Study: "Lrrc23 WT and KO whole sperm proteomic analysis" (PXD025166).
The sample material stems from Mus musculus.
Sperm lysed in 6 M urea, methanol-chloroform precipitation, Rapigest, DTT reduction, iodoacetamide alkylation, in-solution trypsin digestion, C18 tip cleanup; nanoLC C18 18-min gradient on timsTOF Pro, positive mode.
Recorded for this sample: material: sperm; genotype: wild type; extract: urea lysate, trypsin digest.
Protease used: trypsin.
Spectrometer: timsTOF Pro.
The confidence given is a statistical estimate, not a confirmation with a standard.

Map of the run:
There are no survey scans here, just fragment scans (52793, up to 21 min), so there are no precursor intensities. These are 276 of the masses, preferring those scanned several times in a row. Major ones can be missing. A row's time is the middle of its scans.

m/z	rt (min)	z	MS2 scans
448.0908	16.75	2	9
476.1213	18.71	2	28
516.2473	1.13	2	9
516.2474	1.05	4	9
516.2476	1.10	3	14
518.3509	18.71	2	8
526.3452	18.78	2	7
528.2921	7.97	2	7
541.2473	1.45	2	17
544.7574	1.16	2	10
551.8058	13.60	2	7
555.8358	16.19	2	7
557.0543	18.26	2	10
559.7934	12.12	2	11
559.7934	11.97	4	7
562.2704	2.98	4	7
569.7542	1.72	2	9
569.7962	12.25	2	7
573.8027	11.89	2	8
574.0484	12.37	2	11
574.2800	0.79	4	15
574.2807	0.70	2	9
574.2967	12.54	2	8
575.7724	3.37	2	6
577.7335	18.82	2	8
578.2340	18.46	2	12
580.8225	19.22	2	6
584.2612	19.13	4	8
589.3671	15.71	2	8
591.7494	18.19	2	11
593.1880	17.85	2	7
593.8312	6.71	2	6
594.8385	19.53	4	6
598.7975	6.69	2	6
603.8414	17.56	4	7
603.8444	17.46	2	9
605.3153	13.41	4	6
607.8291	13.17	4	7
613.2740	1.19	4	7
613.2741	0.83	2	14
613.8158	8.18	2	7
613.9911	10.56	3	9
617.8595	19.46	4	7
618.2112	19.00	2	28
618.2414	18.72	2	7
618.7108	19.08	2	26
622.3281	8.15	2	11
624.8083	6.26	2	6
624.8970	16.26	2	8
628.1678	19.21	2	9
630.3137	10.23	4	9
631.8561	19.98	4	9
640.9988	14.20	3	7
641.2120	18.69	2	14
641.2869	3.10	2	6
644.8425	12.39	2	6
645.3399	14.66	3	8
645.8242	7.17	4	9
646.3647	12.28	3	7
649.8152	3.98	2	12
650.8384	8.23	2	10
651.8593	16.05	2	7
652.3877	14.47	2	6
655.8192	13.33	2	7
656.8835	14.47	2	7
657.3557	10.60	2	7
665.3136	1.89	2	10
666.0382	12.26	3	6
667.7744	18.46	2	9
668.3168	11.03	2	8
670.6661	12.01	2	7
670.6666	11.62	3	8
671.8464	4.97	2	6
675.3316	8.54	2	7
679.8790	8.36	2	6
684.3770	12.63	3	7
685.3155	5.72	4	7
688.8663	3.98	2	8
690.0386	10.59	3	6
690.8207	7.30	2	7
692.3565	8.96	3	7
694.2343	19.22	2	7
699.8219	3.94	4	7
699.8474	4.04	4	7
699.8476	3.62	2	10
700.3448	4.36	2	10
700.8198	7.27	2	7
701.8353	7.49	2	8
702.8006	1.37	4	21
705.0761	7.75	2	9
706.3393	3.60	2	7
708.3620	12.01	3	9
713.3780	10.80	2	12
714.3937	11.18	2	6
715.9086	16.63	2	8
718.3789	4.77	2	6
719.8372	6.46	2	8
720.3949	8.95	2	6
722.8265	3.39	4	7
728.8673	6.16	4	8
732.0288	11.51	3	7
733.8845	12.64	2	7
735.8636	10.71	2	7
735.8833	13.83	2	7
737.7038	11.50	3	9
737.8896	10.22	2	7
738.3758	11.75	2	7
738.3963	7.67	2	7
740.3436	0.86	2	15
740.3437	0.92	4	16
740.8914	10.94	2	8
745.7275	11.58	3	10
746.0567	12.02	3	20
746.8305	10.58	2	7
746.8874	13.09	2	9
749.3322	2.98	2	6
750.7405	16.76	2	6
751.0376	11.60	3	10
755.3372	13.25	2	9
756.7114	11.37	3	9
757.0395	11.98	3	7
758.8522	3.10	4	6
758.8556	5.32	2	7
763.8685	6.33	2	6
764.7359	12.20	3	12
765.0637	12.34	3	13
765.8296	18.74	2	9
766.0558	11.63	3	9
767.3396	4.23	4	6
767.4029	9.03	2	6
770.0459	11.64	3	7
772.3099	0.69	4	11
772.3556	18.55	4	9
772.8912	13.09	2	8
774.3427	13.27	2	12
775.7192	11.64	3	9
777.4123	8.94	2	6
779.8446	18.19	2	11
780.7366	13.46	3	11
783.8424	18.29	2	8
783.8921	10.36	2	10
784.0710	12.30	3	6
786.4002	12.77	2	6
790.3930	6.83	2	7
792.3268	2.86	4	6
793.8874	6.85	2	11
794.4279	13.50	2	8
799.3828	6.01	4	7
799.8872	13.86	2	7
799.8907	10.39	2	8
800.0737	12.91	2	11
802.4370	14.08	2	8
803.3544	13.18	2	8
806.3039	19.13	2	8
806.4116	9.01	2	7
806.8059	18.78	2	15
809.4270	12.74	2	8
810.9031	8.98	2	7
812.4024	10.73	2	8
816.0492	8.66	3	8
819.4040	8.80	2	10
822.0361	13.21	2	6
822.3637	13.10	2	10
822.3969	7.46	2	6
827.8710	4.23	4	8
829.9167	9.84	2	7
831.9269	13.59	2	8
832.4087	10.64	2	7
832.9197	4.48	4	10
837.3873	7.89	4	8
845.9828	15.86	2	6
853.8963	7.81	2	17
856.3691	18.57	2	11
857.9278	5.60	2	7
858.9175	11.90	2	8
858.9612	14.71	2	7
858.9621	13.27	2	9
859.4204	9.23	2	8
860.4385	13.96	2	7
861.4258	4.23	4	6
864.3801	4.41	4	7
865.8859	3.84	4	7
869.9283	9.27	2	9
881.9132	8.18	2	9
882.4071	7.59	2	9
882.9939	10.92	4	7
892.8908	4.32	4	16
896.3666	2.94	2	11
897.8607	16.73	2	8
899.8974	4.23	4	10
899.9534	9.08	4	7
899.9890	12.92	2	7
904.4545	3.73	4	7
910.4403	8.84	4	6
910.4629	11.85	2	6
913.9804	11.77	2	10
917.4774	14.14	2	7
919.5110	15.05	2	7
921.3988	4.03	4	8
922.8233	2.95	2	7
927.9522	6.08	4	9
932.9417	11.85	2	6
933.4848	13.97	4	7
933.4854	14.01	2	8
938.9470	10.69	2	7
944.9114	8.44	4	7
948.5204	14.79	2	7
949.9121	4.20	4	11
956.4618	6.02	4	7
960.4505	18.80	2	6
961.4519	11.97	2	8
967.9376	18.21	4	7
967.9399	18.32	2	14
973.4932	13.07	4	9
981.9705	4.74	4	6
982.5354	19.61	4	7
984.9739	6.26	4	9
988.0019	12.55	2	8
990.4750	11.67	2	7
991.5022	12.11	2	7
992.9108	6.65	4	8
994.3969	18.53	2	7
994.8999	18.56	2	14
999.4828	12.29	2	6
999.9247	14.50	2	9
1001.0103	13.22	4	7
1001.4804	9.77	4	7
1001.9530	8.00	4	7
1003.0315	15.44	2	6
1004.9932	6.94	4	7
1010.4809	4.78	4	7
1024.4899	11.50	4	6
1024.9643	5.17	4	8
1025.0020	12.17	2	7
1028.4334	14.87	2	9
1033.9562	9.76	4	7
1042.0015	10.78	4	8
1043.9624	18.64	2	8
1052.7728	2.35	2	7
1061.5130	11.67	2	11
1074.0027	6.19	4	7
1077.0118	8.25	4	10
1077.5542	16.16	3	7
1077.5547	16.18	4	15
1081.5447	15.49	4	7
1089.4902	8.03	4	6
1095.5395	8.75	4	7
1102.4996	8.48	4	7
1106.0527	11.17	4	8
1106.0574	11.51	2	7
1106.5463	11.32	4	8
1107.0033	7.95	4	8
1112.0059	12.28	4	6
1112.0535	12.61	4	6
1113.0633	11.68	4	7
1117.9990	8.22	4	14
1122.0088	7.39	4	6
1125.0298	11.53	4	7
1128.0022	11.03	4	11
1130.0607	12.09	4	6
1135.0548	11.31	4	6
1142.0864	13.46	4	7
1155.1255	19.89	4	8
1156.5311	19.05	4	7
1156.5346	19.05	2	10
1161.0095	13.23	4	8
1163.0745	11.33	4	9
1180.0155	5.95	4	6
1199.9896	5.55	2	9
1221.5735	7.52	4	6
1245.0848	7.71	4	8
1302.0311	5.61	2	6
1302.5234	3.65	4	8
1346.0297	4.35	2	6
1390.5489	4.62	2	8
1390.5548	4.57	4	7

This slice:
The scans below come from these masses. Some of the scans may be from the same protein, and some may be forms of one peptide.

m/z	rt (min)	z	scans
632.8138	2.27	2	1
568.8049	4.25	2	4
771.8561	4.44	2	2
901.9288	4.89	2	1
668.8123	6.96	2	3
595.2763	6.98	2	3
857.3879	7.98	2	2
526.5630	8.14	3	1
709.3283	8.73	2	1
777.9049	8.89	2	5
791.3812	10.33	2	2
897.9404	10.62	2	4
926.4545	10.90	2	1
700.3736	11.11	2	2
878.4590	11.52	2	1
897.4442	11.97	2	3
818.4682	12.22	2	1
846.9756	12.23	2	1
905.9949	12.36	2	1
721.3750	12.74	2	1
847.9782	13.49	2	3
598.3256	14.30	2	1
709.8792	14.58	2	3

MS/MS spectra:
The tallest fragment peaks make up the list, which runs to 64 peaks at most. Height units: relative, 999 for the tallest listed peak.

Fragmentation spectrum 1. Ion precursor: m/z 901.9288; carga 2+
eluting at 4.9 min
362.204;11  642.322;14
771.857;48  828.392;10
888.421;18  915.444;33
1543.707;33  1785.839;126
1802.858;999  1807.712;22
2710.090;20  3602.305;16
Ranked matches:
1. FITSQSSHC[Carbamidomethyl]LQNQPR [good]
Labelled peaks:
362.204 b3
642.322 y5
771.857 y13++
828.392 y14++
888.421 b8
915.444 y7
1802.858 precursor

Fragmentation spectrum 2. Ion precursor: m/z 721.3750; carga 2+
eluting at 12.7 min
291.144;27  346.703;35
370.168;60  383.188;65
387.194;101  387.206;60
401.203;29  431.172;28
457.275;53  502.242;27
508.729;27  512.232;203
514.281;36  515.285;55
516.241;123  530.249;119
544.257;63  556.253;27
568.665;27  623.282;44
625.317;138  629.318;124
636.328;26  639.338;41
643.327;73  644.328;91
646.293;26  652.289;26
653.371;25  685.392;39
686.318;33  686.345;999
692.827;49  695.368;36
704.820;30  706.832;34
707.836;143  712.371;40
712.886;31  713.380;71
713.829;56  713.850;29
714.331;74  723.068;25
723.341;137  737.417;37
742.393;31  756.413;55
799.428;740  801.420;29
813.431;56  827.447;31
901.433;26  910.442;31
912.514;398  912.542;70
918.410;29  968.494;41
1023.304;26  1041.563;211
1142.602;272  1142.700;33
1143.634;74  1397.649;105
Ranked matches:
1. EAVTEILGIEPDR [firm]
Labelled peaks:
370.168 y3-NH3
383.188 b4-H2O
387.194 y3
401.203 b4
512.232 b5-H2O
516.241 y4
530.249 b5
625.317 b6-H2O
629.318 y5
643.327 b6
686.345 y6
712.371 precursor-H2O++
756.413 b7
799.428 y7
813.431 b8
912.514 y8
1041.563 y9
1142.602 y10

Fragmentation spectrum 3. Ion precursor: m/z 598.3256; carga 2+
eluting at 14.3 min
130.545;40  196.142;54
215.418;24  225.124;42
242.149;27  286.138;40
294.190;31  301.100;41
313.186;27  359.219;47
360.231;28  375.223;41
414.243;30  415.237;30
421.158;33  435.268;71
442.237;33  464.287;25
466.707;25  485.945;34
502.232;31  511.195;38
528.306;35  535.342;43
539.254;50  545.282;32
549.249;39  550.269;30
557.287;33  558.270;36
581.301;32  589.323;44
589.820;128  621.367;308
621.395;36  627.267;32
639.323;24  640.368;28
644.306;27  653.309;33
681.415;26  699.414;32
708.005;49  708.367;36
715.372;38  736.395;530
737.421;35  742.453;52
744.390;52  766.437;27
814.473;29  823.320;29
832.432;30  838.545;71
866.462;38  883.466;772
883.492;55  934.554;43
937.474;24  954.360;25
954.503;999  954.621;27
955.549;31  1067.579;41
Ranked matches:
1. QLAFDSVFLR [firm]
Labelled peaks:
225.124 b2-NH3
242.149 b2
313.186 b3
435.268 y3
442.237 y7++
589.323 precursor-H2O++
589.820 precursor-NH3++
621.367 y5
644.306 b6-H2O
736.395 y6
883.466 y7
937.474 y8-NH3
954.503 y8
1067.579 y9

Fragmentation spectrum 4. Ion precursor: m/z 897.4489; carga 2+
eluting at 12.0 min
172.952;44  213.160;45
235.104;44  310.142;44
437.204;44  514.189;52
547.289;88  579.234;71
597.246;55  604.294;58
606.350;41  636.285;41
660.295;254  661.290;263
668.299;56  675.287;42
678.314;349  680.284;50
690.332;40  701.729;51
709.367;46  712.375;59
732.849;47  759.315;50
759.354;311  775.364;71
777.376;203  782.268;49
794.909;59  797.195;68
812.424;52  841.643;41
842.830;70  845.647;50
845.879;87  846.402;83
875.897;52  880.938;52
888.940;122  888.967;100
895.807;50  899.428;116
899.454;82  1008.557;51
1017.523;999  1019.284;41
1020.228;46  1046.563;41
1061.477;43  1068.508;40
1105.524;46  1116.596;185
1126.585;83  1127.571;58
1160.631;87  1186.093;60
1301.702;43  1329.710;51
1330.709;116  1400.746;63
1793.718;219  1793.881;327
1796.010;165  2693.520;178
Ranked matches:
1. ETYANVVPEDGYLPVK [good]
Labelled peaks:
579.234 b5
660.295 b6-H2O
661.290 b6-NH3
678.314 b6
759.354 b7-H2O
777.376 b7
888.940 precursor-NH3++
1017.523 y9
1116.596 y10
1329.710 y12
1400.746 y13

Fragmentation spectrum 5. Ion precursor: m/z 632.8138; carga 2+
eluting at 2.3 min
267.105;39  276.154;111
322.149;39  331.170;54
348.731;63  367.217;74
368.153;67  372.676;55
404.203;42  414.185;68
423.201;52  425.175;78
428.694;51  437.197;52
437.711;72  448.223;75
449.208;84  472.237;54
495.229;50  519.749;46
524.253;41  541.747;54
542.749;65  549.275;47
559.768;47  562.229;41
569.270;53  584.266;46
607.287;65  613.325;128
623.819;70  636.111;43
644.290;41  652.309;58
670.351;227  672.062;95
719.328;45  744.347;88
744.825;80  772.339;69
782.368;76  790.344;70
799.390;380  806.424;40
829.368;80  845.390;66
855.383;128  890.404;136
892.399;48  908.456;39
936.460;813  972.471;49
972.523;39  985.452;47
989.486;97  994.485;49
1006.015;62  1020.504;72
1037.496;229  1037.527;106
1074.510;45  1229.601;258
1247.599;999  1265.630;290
Ranked matches:
1. QVTHEGHTVEK [firm]
Labelled peaks:
276.154 y2
368.153 int(THE)
425.175 int(THEG)
437.197 b8-NH3++
448.223 b4-H2O
449.208 b4-NH3
559.768 b10++
613.325 y5
623.819 precursor-H2O++
652.309 b6
670.351 y6
772.339 b7-NH3
782.368 y7-NH3
799.390 y7
890.404 b8
936.460 y8
972.471 b9-NH3
989.486 b9
1037.496 y9

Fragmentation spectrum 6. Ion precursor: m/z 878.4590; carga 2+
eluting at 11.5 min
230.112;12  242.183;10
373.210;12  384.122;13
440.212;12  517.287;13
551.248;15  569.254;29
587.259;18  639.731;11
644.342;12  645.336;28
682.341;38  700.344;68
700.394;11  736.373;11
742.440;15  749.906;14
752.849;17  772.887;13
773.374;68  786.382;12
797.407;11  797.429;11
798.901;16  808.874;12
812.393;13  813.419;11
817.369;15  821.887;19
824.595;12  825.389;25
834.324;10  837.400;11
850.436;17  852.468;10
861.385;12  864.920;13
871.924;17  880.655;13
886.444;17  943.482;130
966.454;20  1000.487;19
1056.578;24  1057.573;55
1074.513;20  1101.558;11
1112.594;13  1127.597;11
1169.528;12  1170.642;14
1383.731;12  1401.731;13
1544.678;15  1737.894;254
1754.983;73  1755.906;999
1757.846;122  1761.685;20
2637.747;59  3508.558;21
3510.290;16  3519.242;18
Ranked matches:
1. [Carbamidomethyl]-EAVTEILGIEPDREK [speculative]
Labelled peaks:
230.112 a2
440.212 b4-H2O
569.254 b5-H2O
587.259 b5
644.342 y5
682.341 b6-H2O
700.344 b6
749.906 y13++
773.374 y6
813.419 b7
943.482 y8
1056.578 y9
1112.594 b10
1755.906 precursor

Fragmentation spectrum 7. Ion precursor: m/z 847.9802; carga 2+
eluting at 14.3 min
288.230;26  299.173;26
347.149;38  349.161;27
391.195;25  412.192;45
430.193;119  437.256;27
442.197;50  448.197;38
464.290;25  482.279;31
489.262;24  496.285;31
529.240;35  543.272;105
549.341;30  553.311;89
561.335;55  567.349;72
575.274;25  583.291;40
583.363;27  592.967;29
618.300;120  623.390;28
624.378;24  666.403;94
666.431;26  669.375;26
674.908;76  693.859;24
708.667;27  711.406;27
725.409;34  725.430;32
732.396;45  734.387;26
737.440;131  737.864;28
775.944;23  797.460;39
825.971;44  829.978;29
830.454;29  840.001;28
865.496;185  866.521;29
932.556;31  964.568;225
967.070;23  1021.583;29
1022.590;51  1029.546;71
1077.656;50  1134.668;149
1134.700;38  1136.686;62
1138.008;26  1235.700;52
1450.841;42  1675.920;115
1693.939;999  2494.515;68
Ranked matches:
1. [Carbamidomethyl]-STTTIGLVQALGAHLR [good]
Labelled peaks:
347.149 b3
430.193 b4-H2O
448.197 b4
543.272 b5-H2O
553.311 y5
618.300 b6
624.378 y12++
666.403 y6
674.908 y13++
725.430 y14++
737.440 y7
775.944 y15++
830.454 b8
865.496 y8
964.568 y9
1029.546 b10
1077.656 y10
1134.668 y11

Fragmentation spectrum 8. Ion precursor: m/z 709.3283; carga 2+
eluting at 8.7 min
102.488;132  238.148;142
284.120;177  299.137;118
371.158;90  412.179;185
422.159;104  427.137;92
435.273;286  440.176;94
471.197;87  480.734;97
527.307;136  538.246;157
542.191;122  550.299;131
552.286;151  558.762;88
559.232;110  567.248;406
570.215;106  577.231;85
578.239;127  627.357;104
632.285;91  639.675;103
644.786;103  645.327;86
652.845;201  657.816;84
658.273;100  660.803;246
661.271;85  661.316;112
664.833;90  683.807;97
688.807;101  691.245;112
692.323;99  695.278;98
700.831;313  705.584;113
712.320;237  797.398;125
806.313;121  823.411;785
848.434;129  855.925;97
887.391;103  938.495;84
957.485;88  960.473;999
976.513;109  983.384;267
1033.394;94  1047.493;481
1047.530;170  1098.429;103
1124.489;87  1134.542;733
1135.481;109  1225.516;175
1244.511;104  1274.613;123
Ranked matches:
1. PGESSHIC[Carbamidomethyl]DFIR [firm]
Labelled peaks:
284.120 b3
371.158 b4
435.273 y3
440.176 b5-H2O
480.734 y7++
550.299 y4
558.762 y9-H2O++
577.231 b6-H2O
632.285 y10++
660.803 y11++
692.323 y5-H2O
700.831 precursor-NH3++
823.411 y6
960.473 y7
983.384 b9
1047.493 y8
1134.542 y9
1225.516 b11-H2O

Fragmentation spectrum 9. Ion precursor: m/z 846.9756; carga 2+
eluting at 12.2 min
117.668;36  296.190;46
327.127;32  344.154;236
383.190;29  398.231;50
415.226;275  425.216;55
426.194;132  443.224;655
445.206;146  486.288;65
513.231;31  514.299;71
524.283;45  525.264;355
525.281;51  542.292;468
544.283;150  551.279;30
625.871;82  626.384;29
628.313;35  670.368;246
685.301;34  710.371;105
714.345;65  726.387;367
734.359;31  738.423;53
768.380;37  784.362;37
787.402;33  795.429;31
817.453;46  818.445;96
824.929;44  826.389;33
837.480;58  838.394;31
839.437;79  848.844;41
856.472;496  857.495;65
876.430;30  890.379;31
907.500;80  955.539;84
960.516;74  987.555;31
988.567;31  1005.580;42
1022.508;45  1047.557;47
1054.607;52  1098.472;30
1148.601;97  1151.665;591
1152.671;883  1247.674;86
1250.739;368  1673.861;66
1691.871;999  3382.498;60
Ranked matches: unknown

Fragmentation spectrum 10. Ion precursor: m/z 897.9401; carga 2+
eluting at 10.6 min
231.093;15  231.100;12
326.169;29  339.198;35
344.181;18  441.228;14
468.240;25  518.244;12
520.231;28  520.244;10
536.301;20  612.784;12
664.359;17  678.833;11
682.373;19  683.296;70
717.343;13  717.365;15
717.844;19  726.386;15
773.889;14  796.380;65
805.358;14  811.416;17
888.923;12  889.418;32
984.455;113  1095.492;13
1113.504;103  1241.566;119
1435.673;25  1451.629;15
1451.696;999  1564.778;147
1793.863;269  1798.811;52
Ranked matches:
1. ETIPLQESTLYTEDR [firm]
Labelled peaks:
231.100 b2
326.169 b3-H2O
339.198 int(PLQ)
344.181 b3
441.228 b4
468.240 int(PLQE)
520.231 y4
536.301 b5-H2O
664.359 b6-H2O
682.373 b6
683.296 y5
717.343 y12-H2O++
717.844 y12-NH3++
773.889 y13-H2O++
796.380 y6
811.416 b7
888.923 precursor-H2O++
889.418 precursor-NH3++
984.455 y8
1095.492 y9-H2O
1113.504 y9
1241.566 y10
1451.696 y12
1564.778 y13

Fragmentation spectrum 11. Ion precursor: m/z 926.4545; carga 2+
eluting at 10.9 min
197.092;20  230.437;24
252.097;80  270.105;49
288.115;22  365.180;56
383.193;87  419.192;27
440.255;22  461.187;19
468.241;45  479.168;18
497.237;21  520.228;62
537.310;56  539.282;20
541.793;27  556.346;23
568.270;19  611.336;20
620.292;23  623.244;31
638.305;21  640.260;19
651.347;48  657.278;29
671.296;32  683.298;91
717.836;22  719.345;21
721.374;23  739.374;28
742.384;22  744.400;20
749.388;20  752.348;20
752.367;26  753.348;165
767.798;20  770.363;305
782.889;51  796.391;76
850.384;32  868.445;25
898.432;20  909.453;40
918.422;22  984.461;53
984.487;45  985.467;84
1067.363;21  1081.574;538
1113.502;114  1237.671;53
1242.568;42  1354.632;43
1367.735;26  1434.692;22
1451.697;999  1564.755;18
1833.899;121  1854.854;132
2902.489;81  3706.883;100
Relative to scan 10, this peptide measures about 57.03 Da heavier. The peaks in common include scan 10's y4, y5, y6, y8, y9, y12 and y13. Shifted by that mass: scan 10's b7 to 868.445.
Ranked matches:
1. [Carbamidomethyl]-ETIPLQESTLYTEDR [fair]
Labelled peaks:
270.105 b2-H2O
288.115 b2
383.193 b3-H2O
419.192 y3
468.241 int(PLQE)
520.228 y4
611.336 b5
683.298 y5
717.836 y12-NH3++
721.374 b6-H2O
782.889 y13++
796.391 y6
868.445 b7
984.461 y8
1113.502 y9
1354.632 y11
1434.692 y12-NH3
1451.697 y12
1564.755 y13

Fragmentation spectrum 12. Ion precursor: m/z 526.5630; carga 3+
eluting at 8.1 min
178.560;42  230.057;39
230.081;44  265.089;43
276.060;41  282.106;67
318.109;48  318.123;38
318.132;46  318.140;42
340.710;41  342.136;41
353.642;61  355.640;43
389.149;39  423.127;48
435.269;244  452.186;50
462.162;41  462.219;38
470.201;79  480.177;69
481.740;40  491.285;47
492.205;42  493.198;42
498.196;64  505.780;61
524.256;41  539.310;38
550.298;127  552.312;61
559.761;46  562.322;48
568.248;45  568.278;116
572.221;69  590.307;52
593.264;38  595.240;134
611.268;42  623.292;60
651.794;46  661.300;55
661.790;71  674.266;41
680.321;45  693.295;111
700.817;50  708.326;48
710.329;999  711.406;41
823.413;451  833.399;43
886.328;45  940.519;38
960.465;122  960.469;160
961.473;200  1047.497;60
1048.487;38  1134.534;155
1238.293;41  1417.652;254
Compared with scan 8, the neutral mass is about 160.03 Da heavier. Shared peaks include that scan's y3, y4, y6, y7, y8 and y9.
Ranked matches:
1. C[Carbamidomethyl]PGESSHIC[Carbamidomethyl]DFIR [firm]
Labelled peaks:
389.149 int(IC[Carbamidomethyl]D)
435.269 y3
524.256 y8++
550.298 y4
623.292 y10-H2O++
651.794 y11-H2O++
693.295 y5-NH3
700.817 y12-NH3++
710.329 y5
823.413 y6
960.469 y7
1047.497 y8
1134.534 y9
1417.652 y12

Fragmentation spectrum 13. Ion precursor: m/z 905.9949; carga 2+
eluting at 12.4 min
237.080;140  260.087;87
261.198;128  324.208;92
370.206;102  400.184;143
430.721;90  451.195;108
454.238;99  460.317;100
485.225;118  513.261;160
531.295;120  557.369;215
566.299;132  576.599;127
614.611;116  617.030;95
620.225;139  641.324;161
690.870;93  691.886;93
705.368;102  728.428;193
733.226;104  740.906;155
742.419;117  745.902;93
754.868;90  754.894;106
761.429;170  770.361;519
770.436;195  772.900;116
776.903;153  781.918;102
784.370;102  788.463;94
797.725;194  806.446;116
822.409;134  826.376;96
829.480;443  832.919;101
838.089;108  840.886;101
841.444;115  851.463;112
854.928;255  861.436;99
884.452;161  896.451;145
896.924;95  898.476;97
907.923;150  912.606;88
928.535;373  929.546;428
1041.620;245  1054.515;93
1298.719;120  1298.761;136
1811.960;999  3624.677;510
Ranked matches:
1. [Carbamidomethyl]-VDQIQEIVTGNPTVIK [fair]
Labelled peaks:
370.206 int(QIQ)
400.184 b3
460.317 y4
513.261 b4
557.369 y5
641.324 b5
728.428 y7
761.429 y14-H2O++
770.361 b6
770.436 y14++
829.480 y8
928.535 y9
929.546 y9 M+1
1041.620 y10
1298.719 y12

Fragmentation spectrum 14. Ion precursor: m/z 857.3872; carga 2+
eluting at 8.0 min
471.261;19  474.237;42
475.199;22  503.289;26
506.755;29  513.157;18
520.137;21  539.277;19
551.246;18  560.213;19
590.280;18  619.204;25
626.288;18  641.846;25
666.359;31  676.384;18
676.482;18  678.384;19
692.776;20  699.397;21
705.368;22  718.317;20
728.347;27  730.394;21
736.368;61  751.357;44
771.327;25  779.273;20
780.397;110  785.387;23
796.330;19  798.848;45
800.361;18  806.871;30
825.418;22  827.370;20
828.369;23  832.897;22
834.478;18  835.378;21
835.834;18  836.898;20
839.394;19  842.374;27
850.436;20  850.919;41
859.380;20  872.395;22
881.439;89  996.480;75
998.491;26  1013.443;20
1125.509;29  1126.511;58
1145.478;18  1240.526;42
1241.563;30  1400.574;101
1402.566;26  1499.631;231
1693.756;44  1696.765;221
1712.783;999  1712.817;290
Ranked matches:
1. TLVC[Carbamidomethyl]DEDTNYQSLR [firm]
Labelled peaks:
474.237 b4
503.289 y4
666.359 y5
718.317 b6
780.397 y6
806.871 y13++
881.439 y7
996.480 y8
1125.509 y9
1240.526 y10
1400.574 y11
1499.631 y12

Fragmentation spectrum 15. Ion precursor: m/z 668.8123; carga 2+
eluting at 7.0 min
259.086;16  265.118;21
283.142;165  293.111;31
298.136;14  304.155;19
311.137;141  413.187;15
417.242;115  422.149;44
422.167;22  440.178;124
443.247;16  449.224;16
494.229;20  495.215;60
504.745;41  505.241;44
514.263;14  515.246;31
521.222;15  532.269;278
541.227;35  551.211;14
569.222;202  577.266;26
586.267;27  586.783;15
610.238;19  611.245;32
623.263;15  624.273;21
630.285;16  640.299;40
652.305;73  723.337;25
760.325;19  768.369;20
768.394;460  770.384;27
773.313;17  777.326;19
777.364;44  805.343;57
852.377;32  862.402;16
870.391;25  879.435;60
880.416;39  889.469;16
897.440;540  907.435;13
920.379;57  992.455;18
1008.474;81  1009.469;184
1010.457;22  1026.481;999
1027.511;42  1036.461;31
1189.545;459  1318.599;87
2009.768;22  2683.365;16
Ranked matches:
1. FYEEVHDLER [firm]
Labelled peaks:
265.118 int(YE-CO)
283.142 a2
293.111 int(YE)
304.155 y2
311.137 b2
417.242 y3
422.167 b3-H2O
440.178 b3
449.224 y7++
495.215 int(EEVH)
504.745 y8-H2O++
514.263 y4-H2O
515.246 y4-NH3
521.222 int(YEEV)
532.269 y4
541.227 a4
551.211 b4-H2O
569.222 b4
586.267 y9-H2O++
652.305 y5-NH3
768.394 y6
805.343 b6
879.435 y7-H2O
880.416 y7-NH3
897.440 y7
920.379 b7
1008.474 y8-H2O
1009.469 y8-NH3
1026.481 y8
1189.545 y9

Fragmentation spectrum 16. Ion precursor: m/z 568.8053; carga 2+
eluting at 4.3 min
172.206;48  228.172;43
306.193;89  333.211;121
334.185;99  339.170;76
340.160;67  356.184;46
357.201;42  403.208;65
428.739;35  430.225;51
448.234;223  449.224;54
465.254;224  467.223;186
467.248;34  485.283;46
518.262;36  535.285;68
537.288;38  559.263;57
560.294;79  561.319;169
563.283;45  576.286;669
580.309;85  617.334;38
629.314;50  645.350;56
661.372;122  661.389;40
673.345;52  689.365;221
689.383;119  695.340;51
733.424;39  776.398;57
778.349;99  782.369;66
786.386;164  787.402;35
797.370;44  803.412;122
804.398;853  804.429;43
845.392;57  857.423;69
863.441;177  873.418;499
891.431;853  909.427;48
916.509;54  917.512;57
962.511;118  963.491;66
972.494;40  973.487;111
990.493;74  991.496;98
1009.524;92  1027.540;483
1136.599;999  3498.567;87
Ranked matches:
1. HT[Dehydrated]LNQIDSVK [good]
Labelled peaks:
306.193 a3
333.211 y3
334.185 b3
430.225 b4-H2O
448.234 b4
559.263 b5-NH3
560.294 precursor-NH3++
561.319 y5
576.286 b5
661.372 a6
689.365 b6
689.383 y6
776.398 a7
786.386 b7-H2O
803.412 y7
804.398 b7
873.418 b8-H2O
891.431 b8
916.509 y8
917.512 y8 M+1
972.494 b9-H2O
973.487 b9-NH3
990.493 b9
1136.599 precursor

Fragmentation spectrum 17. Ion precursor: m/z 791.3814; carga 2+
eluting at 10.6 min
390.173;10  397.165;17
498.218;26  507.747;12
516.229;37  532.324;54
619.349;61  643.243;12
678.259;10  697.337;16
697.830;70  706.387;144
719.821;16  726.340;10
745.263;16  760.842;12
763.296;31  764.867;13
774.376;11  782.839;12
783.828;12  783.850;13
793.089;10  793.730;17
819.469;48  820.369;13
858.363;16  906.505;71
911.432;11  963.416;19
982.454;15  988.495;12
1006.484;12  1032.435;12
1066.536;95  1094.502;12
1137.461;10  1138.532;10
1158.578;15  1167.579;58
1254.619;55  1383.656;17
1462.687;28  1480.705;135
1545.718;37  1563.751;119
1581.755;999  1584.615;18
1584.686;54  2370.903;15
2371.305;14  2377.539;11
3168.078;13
Ranked matches:
1. TPESTC[Carbamidomethyl]SLSSPFLR [firm]
Labelled peaks:
397.165 b4-H2O
498.218 b5-H2O
516.229 b5
532.324 y4
619.349 y5
706.387 y6
763.296 b7
819.469 y7
858.363 b8-H2O
906.505 y8
963.416 b9
1032.435 b10-H2O
1066.536 y9
1167.579 y10
1254.619 y11
1383.656 y12
1462.687 y13-H2O
1480.705 y13
1581.755 precursor

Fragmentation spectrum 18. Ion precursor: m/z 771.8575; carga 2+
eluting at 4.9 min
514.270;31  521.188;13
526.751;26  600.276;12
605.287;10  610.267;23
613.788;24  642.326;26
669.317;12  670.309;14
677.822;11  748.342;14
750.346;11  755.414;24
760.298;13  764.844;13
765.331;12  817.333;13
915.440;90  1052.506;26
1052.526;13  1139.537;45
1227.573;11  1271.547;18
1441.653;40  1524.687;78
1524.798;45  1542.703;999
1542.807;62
Ranked matches:
1. TSQSSHC[Carbamidomethyl]LQNQPR [firm]
Labelled peaks:
514.270 y4
526.751 y8++
605.287 y10-NH3++
610.267 b6-H2O
613.788 y10++
642.326 y5
669.317 y11-NH3++
677.822 y11++
755.414 y6
915.440 y7
1052.506 y8
1139.537 y9
1271.547 b11
1441.653 y12
1542.703 precursor

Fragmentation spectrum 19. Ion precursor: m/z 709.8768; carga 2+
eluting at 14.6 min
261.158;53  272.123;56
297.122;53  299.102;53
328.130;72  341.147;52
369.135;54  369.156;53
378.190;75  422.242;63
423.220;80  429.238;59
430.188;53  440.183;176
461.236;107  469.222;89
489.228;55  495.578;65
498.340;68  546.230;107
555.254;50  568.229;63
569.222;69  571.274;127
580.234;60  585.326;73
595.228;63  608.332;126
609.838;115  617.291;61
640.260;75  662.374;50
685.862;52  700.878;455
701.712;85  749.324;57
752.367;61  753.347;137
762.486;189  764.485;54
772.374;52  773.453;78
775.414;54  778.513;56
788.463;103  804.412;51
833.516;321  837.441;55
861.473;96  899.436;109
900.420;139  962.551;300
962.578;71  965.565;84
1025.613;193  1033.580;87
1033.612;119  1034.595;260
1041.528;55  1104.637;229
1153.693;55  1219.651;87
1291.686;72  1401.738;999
Ranked matches:
1. QADAAEALFLLEK [firm]
Labelled peaks:
272.123 int(AAE)
297.122 b3-H2O
369.135 b4-NH3
440.183 b5-NH3
461.236 int(EALF)
568.229 b6-H2O
569.222 b6-NH3
640.260 b7-NH3
700.878 precursor-H2O++
752.367 b8-H2O
753.347 b8-NH3
762.486 y6
833.516 y7
899.436 b9-H2O
900.420 b9-NH3
962.551 y8
1033.580 y9
1104.637 y10
1219.651 y11

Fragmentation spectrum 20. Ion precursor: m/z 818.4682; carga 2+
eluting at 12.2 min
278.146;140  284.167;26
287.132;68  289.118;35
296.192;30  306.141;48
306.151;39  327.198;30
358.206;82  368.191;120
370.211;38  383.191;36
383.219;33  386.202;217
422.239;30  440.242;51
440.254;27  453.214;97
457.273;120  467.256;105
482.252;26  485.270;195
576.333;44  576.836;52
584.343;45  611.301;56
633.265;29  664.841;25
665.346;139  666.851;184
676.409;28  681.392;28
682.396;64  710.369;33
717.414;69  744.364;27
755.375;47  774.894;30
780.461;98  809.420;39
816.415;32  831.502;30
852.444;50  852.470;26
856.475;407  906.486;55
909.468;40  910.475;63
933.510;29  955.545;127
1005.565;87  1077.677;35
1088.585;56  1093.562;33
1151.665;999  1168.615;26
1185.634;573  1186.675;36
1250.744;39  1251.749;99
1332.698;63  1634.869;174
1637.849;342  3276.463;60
Ranked matches:
1. GTAGVVPVVPGEVEVVK [good]
Labelled peaks:
287.132 b4
358.206 a5
368.191 b5-H2O
383.191 int(VPGE)
386.202 b5
457.273 a6
467.256 b6-H2O
485.270 b6
576.333 y11++
576.836 y11++ M+1
611.301 int(PGEVEV)
681.392 b8
780.461 b9
856.475 y8
955.545 y9
1151.665 y11
1250.744 y12

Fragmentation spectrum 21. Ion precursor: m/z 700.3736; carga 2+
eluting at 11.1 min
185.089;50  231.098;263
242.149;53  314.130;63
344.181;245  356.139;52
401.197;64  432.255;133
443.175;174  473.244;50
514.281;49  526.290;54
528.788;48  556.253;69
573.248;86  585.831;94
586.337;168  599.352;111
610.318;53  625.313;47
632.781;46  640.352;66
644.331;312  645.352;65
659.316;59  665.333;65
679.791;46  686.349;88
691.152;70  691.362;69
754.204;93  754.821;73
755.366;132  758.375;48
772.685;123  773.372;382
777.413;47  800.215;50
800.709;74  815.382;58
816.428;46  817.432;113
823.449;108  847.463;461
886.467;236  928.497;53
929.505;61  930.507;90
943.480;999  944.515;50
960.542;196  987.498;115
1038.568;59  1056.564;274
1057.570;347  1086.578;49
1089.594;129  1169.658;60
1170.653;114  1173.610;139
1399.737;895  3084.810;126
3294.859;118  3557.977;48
Ranked matches:
1. TEILGIEPDREK [firm]
Labelled peaks:
231.098 b2
344.181 b3
432.255 y3
514.281 b5
528.788 y9++
644.331 y5
691.362 precursor-H2O++
755.366 y6-H2O
773.372 y6
886.467 y7
943.480 y8
1038.568 y9-H2O
1056.564 y9
1057.570 y9 M+1
1169.658 y10
1399.737 precursor

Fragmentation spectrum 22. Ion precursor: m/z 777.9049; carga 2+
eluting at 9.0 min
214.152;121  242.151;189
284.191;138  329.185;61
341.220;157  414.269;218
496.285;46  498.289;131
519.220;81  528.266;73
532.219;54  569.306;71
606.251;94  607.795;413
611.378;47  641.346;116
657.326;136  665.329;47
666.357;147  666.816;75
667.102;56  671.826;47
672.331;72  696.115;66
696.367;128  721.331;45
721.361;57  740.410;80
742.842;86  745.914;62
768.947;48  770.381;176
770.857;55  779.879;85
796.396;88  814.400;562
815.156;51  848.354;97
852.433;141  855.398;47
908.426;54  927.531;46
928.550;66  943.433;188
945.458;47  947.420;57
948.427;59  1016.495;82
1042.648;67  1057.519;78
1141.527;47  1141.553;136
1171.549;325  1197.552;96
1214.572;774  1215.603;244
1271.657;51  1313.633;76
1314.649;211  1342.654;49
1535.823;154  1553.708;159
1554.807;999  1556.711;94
Ranked matches: no peptide assigned

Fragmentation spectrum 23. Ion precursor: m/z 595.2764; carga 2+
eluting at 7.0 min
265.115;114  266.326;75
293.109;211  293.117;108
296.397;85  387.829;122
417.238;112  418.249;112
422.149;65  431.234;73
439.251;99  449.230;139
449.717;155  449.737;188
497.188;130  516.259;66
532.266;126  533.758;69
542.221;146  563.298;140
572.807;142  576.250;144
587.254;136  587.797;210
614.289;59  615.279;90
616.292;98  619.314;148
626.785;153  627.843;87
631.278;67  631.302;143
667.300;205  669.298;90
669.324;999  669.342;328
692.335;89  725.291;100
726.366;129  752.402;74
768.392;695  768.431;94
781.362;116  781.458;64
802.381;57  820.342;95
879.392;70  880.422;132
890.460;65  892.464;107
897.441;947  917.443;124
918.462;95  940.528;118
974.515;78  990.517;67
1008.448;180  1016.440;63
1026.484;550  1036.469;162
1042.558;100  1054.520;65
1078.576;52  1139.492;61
Against scan 15, the neutral mass is about 147.07 Da lighter. Shared peaks include that scan's y3, y4, y6, y7, y7++ and y8. Shifted by that mass: that scan's b4 to 422.149 (b3 here).
Ranked matches:
1. YEEVHDLER [firm]
Labelled peaks:
265.115 a2
293.117 b2
417.238 y3
422.149 b3
449.230 y7++
532.266 y4
669.324 y5
768.392 y6
880.422 y7-NH3
897.441 y7
1008.448 y8-H2O
1026.484 y8

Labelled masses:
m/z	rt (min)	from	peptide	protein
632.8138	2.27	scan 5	QVTHEGHTVEK	Ig lambda-1 chain C region (P01843)
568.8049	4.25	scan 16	HT[Dehydrated]LNQIDSVK	AHSG of Bos taurus, a contaminant
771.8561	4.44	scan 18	TSQSSHC[Carbamidomethyl]LQNQPR	Adam2
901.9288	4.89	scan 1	FITSQSSHC[Carbamidomethyl]LQNQPR	Adam2
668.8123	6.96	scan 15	FYEEVHDLER	Nap1l1 (or a close relative)
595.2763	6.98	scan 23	YEEVHDLER	Nap1l1 (or a close relative)
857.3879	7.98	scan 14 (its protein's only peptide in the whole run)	TLVC[Carbamidomethyl]DEDTNYQSLR	Tdrd9 (rests on one peptide)
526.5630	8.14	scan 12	C[Carbamidomethyl]PGESSHIC[Carbamidomethyl]DFIR	Ppt1
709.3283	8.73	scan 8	PGESSHIC[Carbamidomethyl]DFIR	Ppt1
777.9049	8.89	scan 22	unlabelled	-
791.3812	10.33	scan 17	TPESTC[Carbamidomethyl]SLSSPFLR	Psmg1
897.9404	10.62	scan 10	ETIPLQESTLYTEDR	Ppt1
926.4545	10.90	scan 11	[Carbamidomethyl]-ETIPLQESTLYTEDR (uncertain)	Ppt1, if the peptide is right
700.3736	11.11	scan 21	TEILGIEPDREK	Tsn
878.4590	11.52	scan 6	[Carbamidomethyl]-EAVTEILGIEPDREK (only a guess)	Tsn, if the peptide is right
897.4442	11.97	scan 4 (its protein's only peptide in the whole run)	ETYANVVPEDGYLPVK	Tdrd1 (rests on one peptide)
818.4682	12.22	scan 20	GTAGVVPVVPGEVEVVK	Mapk3
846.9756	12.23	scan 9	unlabelled	-
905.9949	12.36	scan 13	[Carbamidomethyl]-VDQIQEIVTGNPTVIK (uncertain)	Iqgap1, if the peptide is right
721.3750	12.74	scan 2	EAVTEILGIEPDR	Tsn
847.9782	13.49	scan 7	[Carbamidomethyl]-STTTIGLVQALGAHLR	Mthfd1
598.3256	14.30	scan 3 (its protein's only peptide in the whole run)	QLAFDSVFLR	Cog7 (rests on one peptide)
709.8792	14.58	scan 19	QADAAEALFLLEK	Ptpdc1

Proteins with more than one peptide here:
- Scans 1 and 18: 2 peptides of Disintegrin and metalloproteinase domain-containing protein 2 (Adam2, Q60718). These scans cover residues 368-382 of its 735 residues.
- Scans 2 and 21: 2 peptides of Translin (Tsn, Q62348). These scans cover residues 117-131 of its 228 residues. Scan 6 may belong here too.
- Scans 8, 10 and 12: 3 peptides of Palmitoyl-protein thioesterase 1 (Ppt1, O88531). These scans cover residues 152-164 and 254-268 of its 306 residues. Scan 11 may belong here too.
- Scans 15 and 23: 2 peptides of Nucleosome assembly protein 1-like 1 (Nap1l1, P28656). These scans cover residues 95-104 of its 391 residues. Each could also come from a close relative.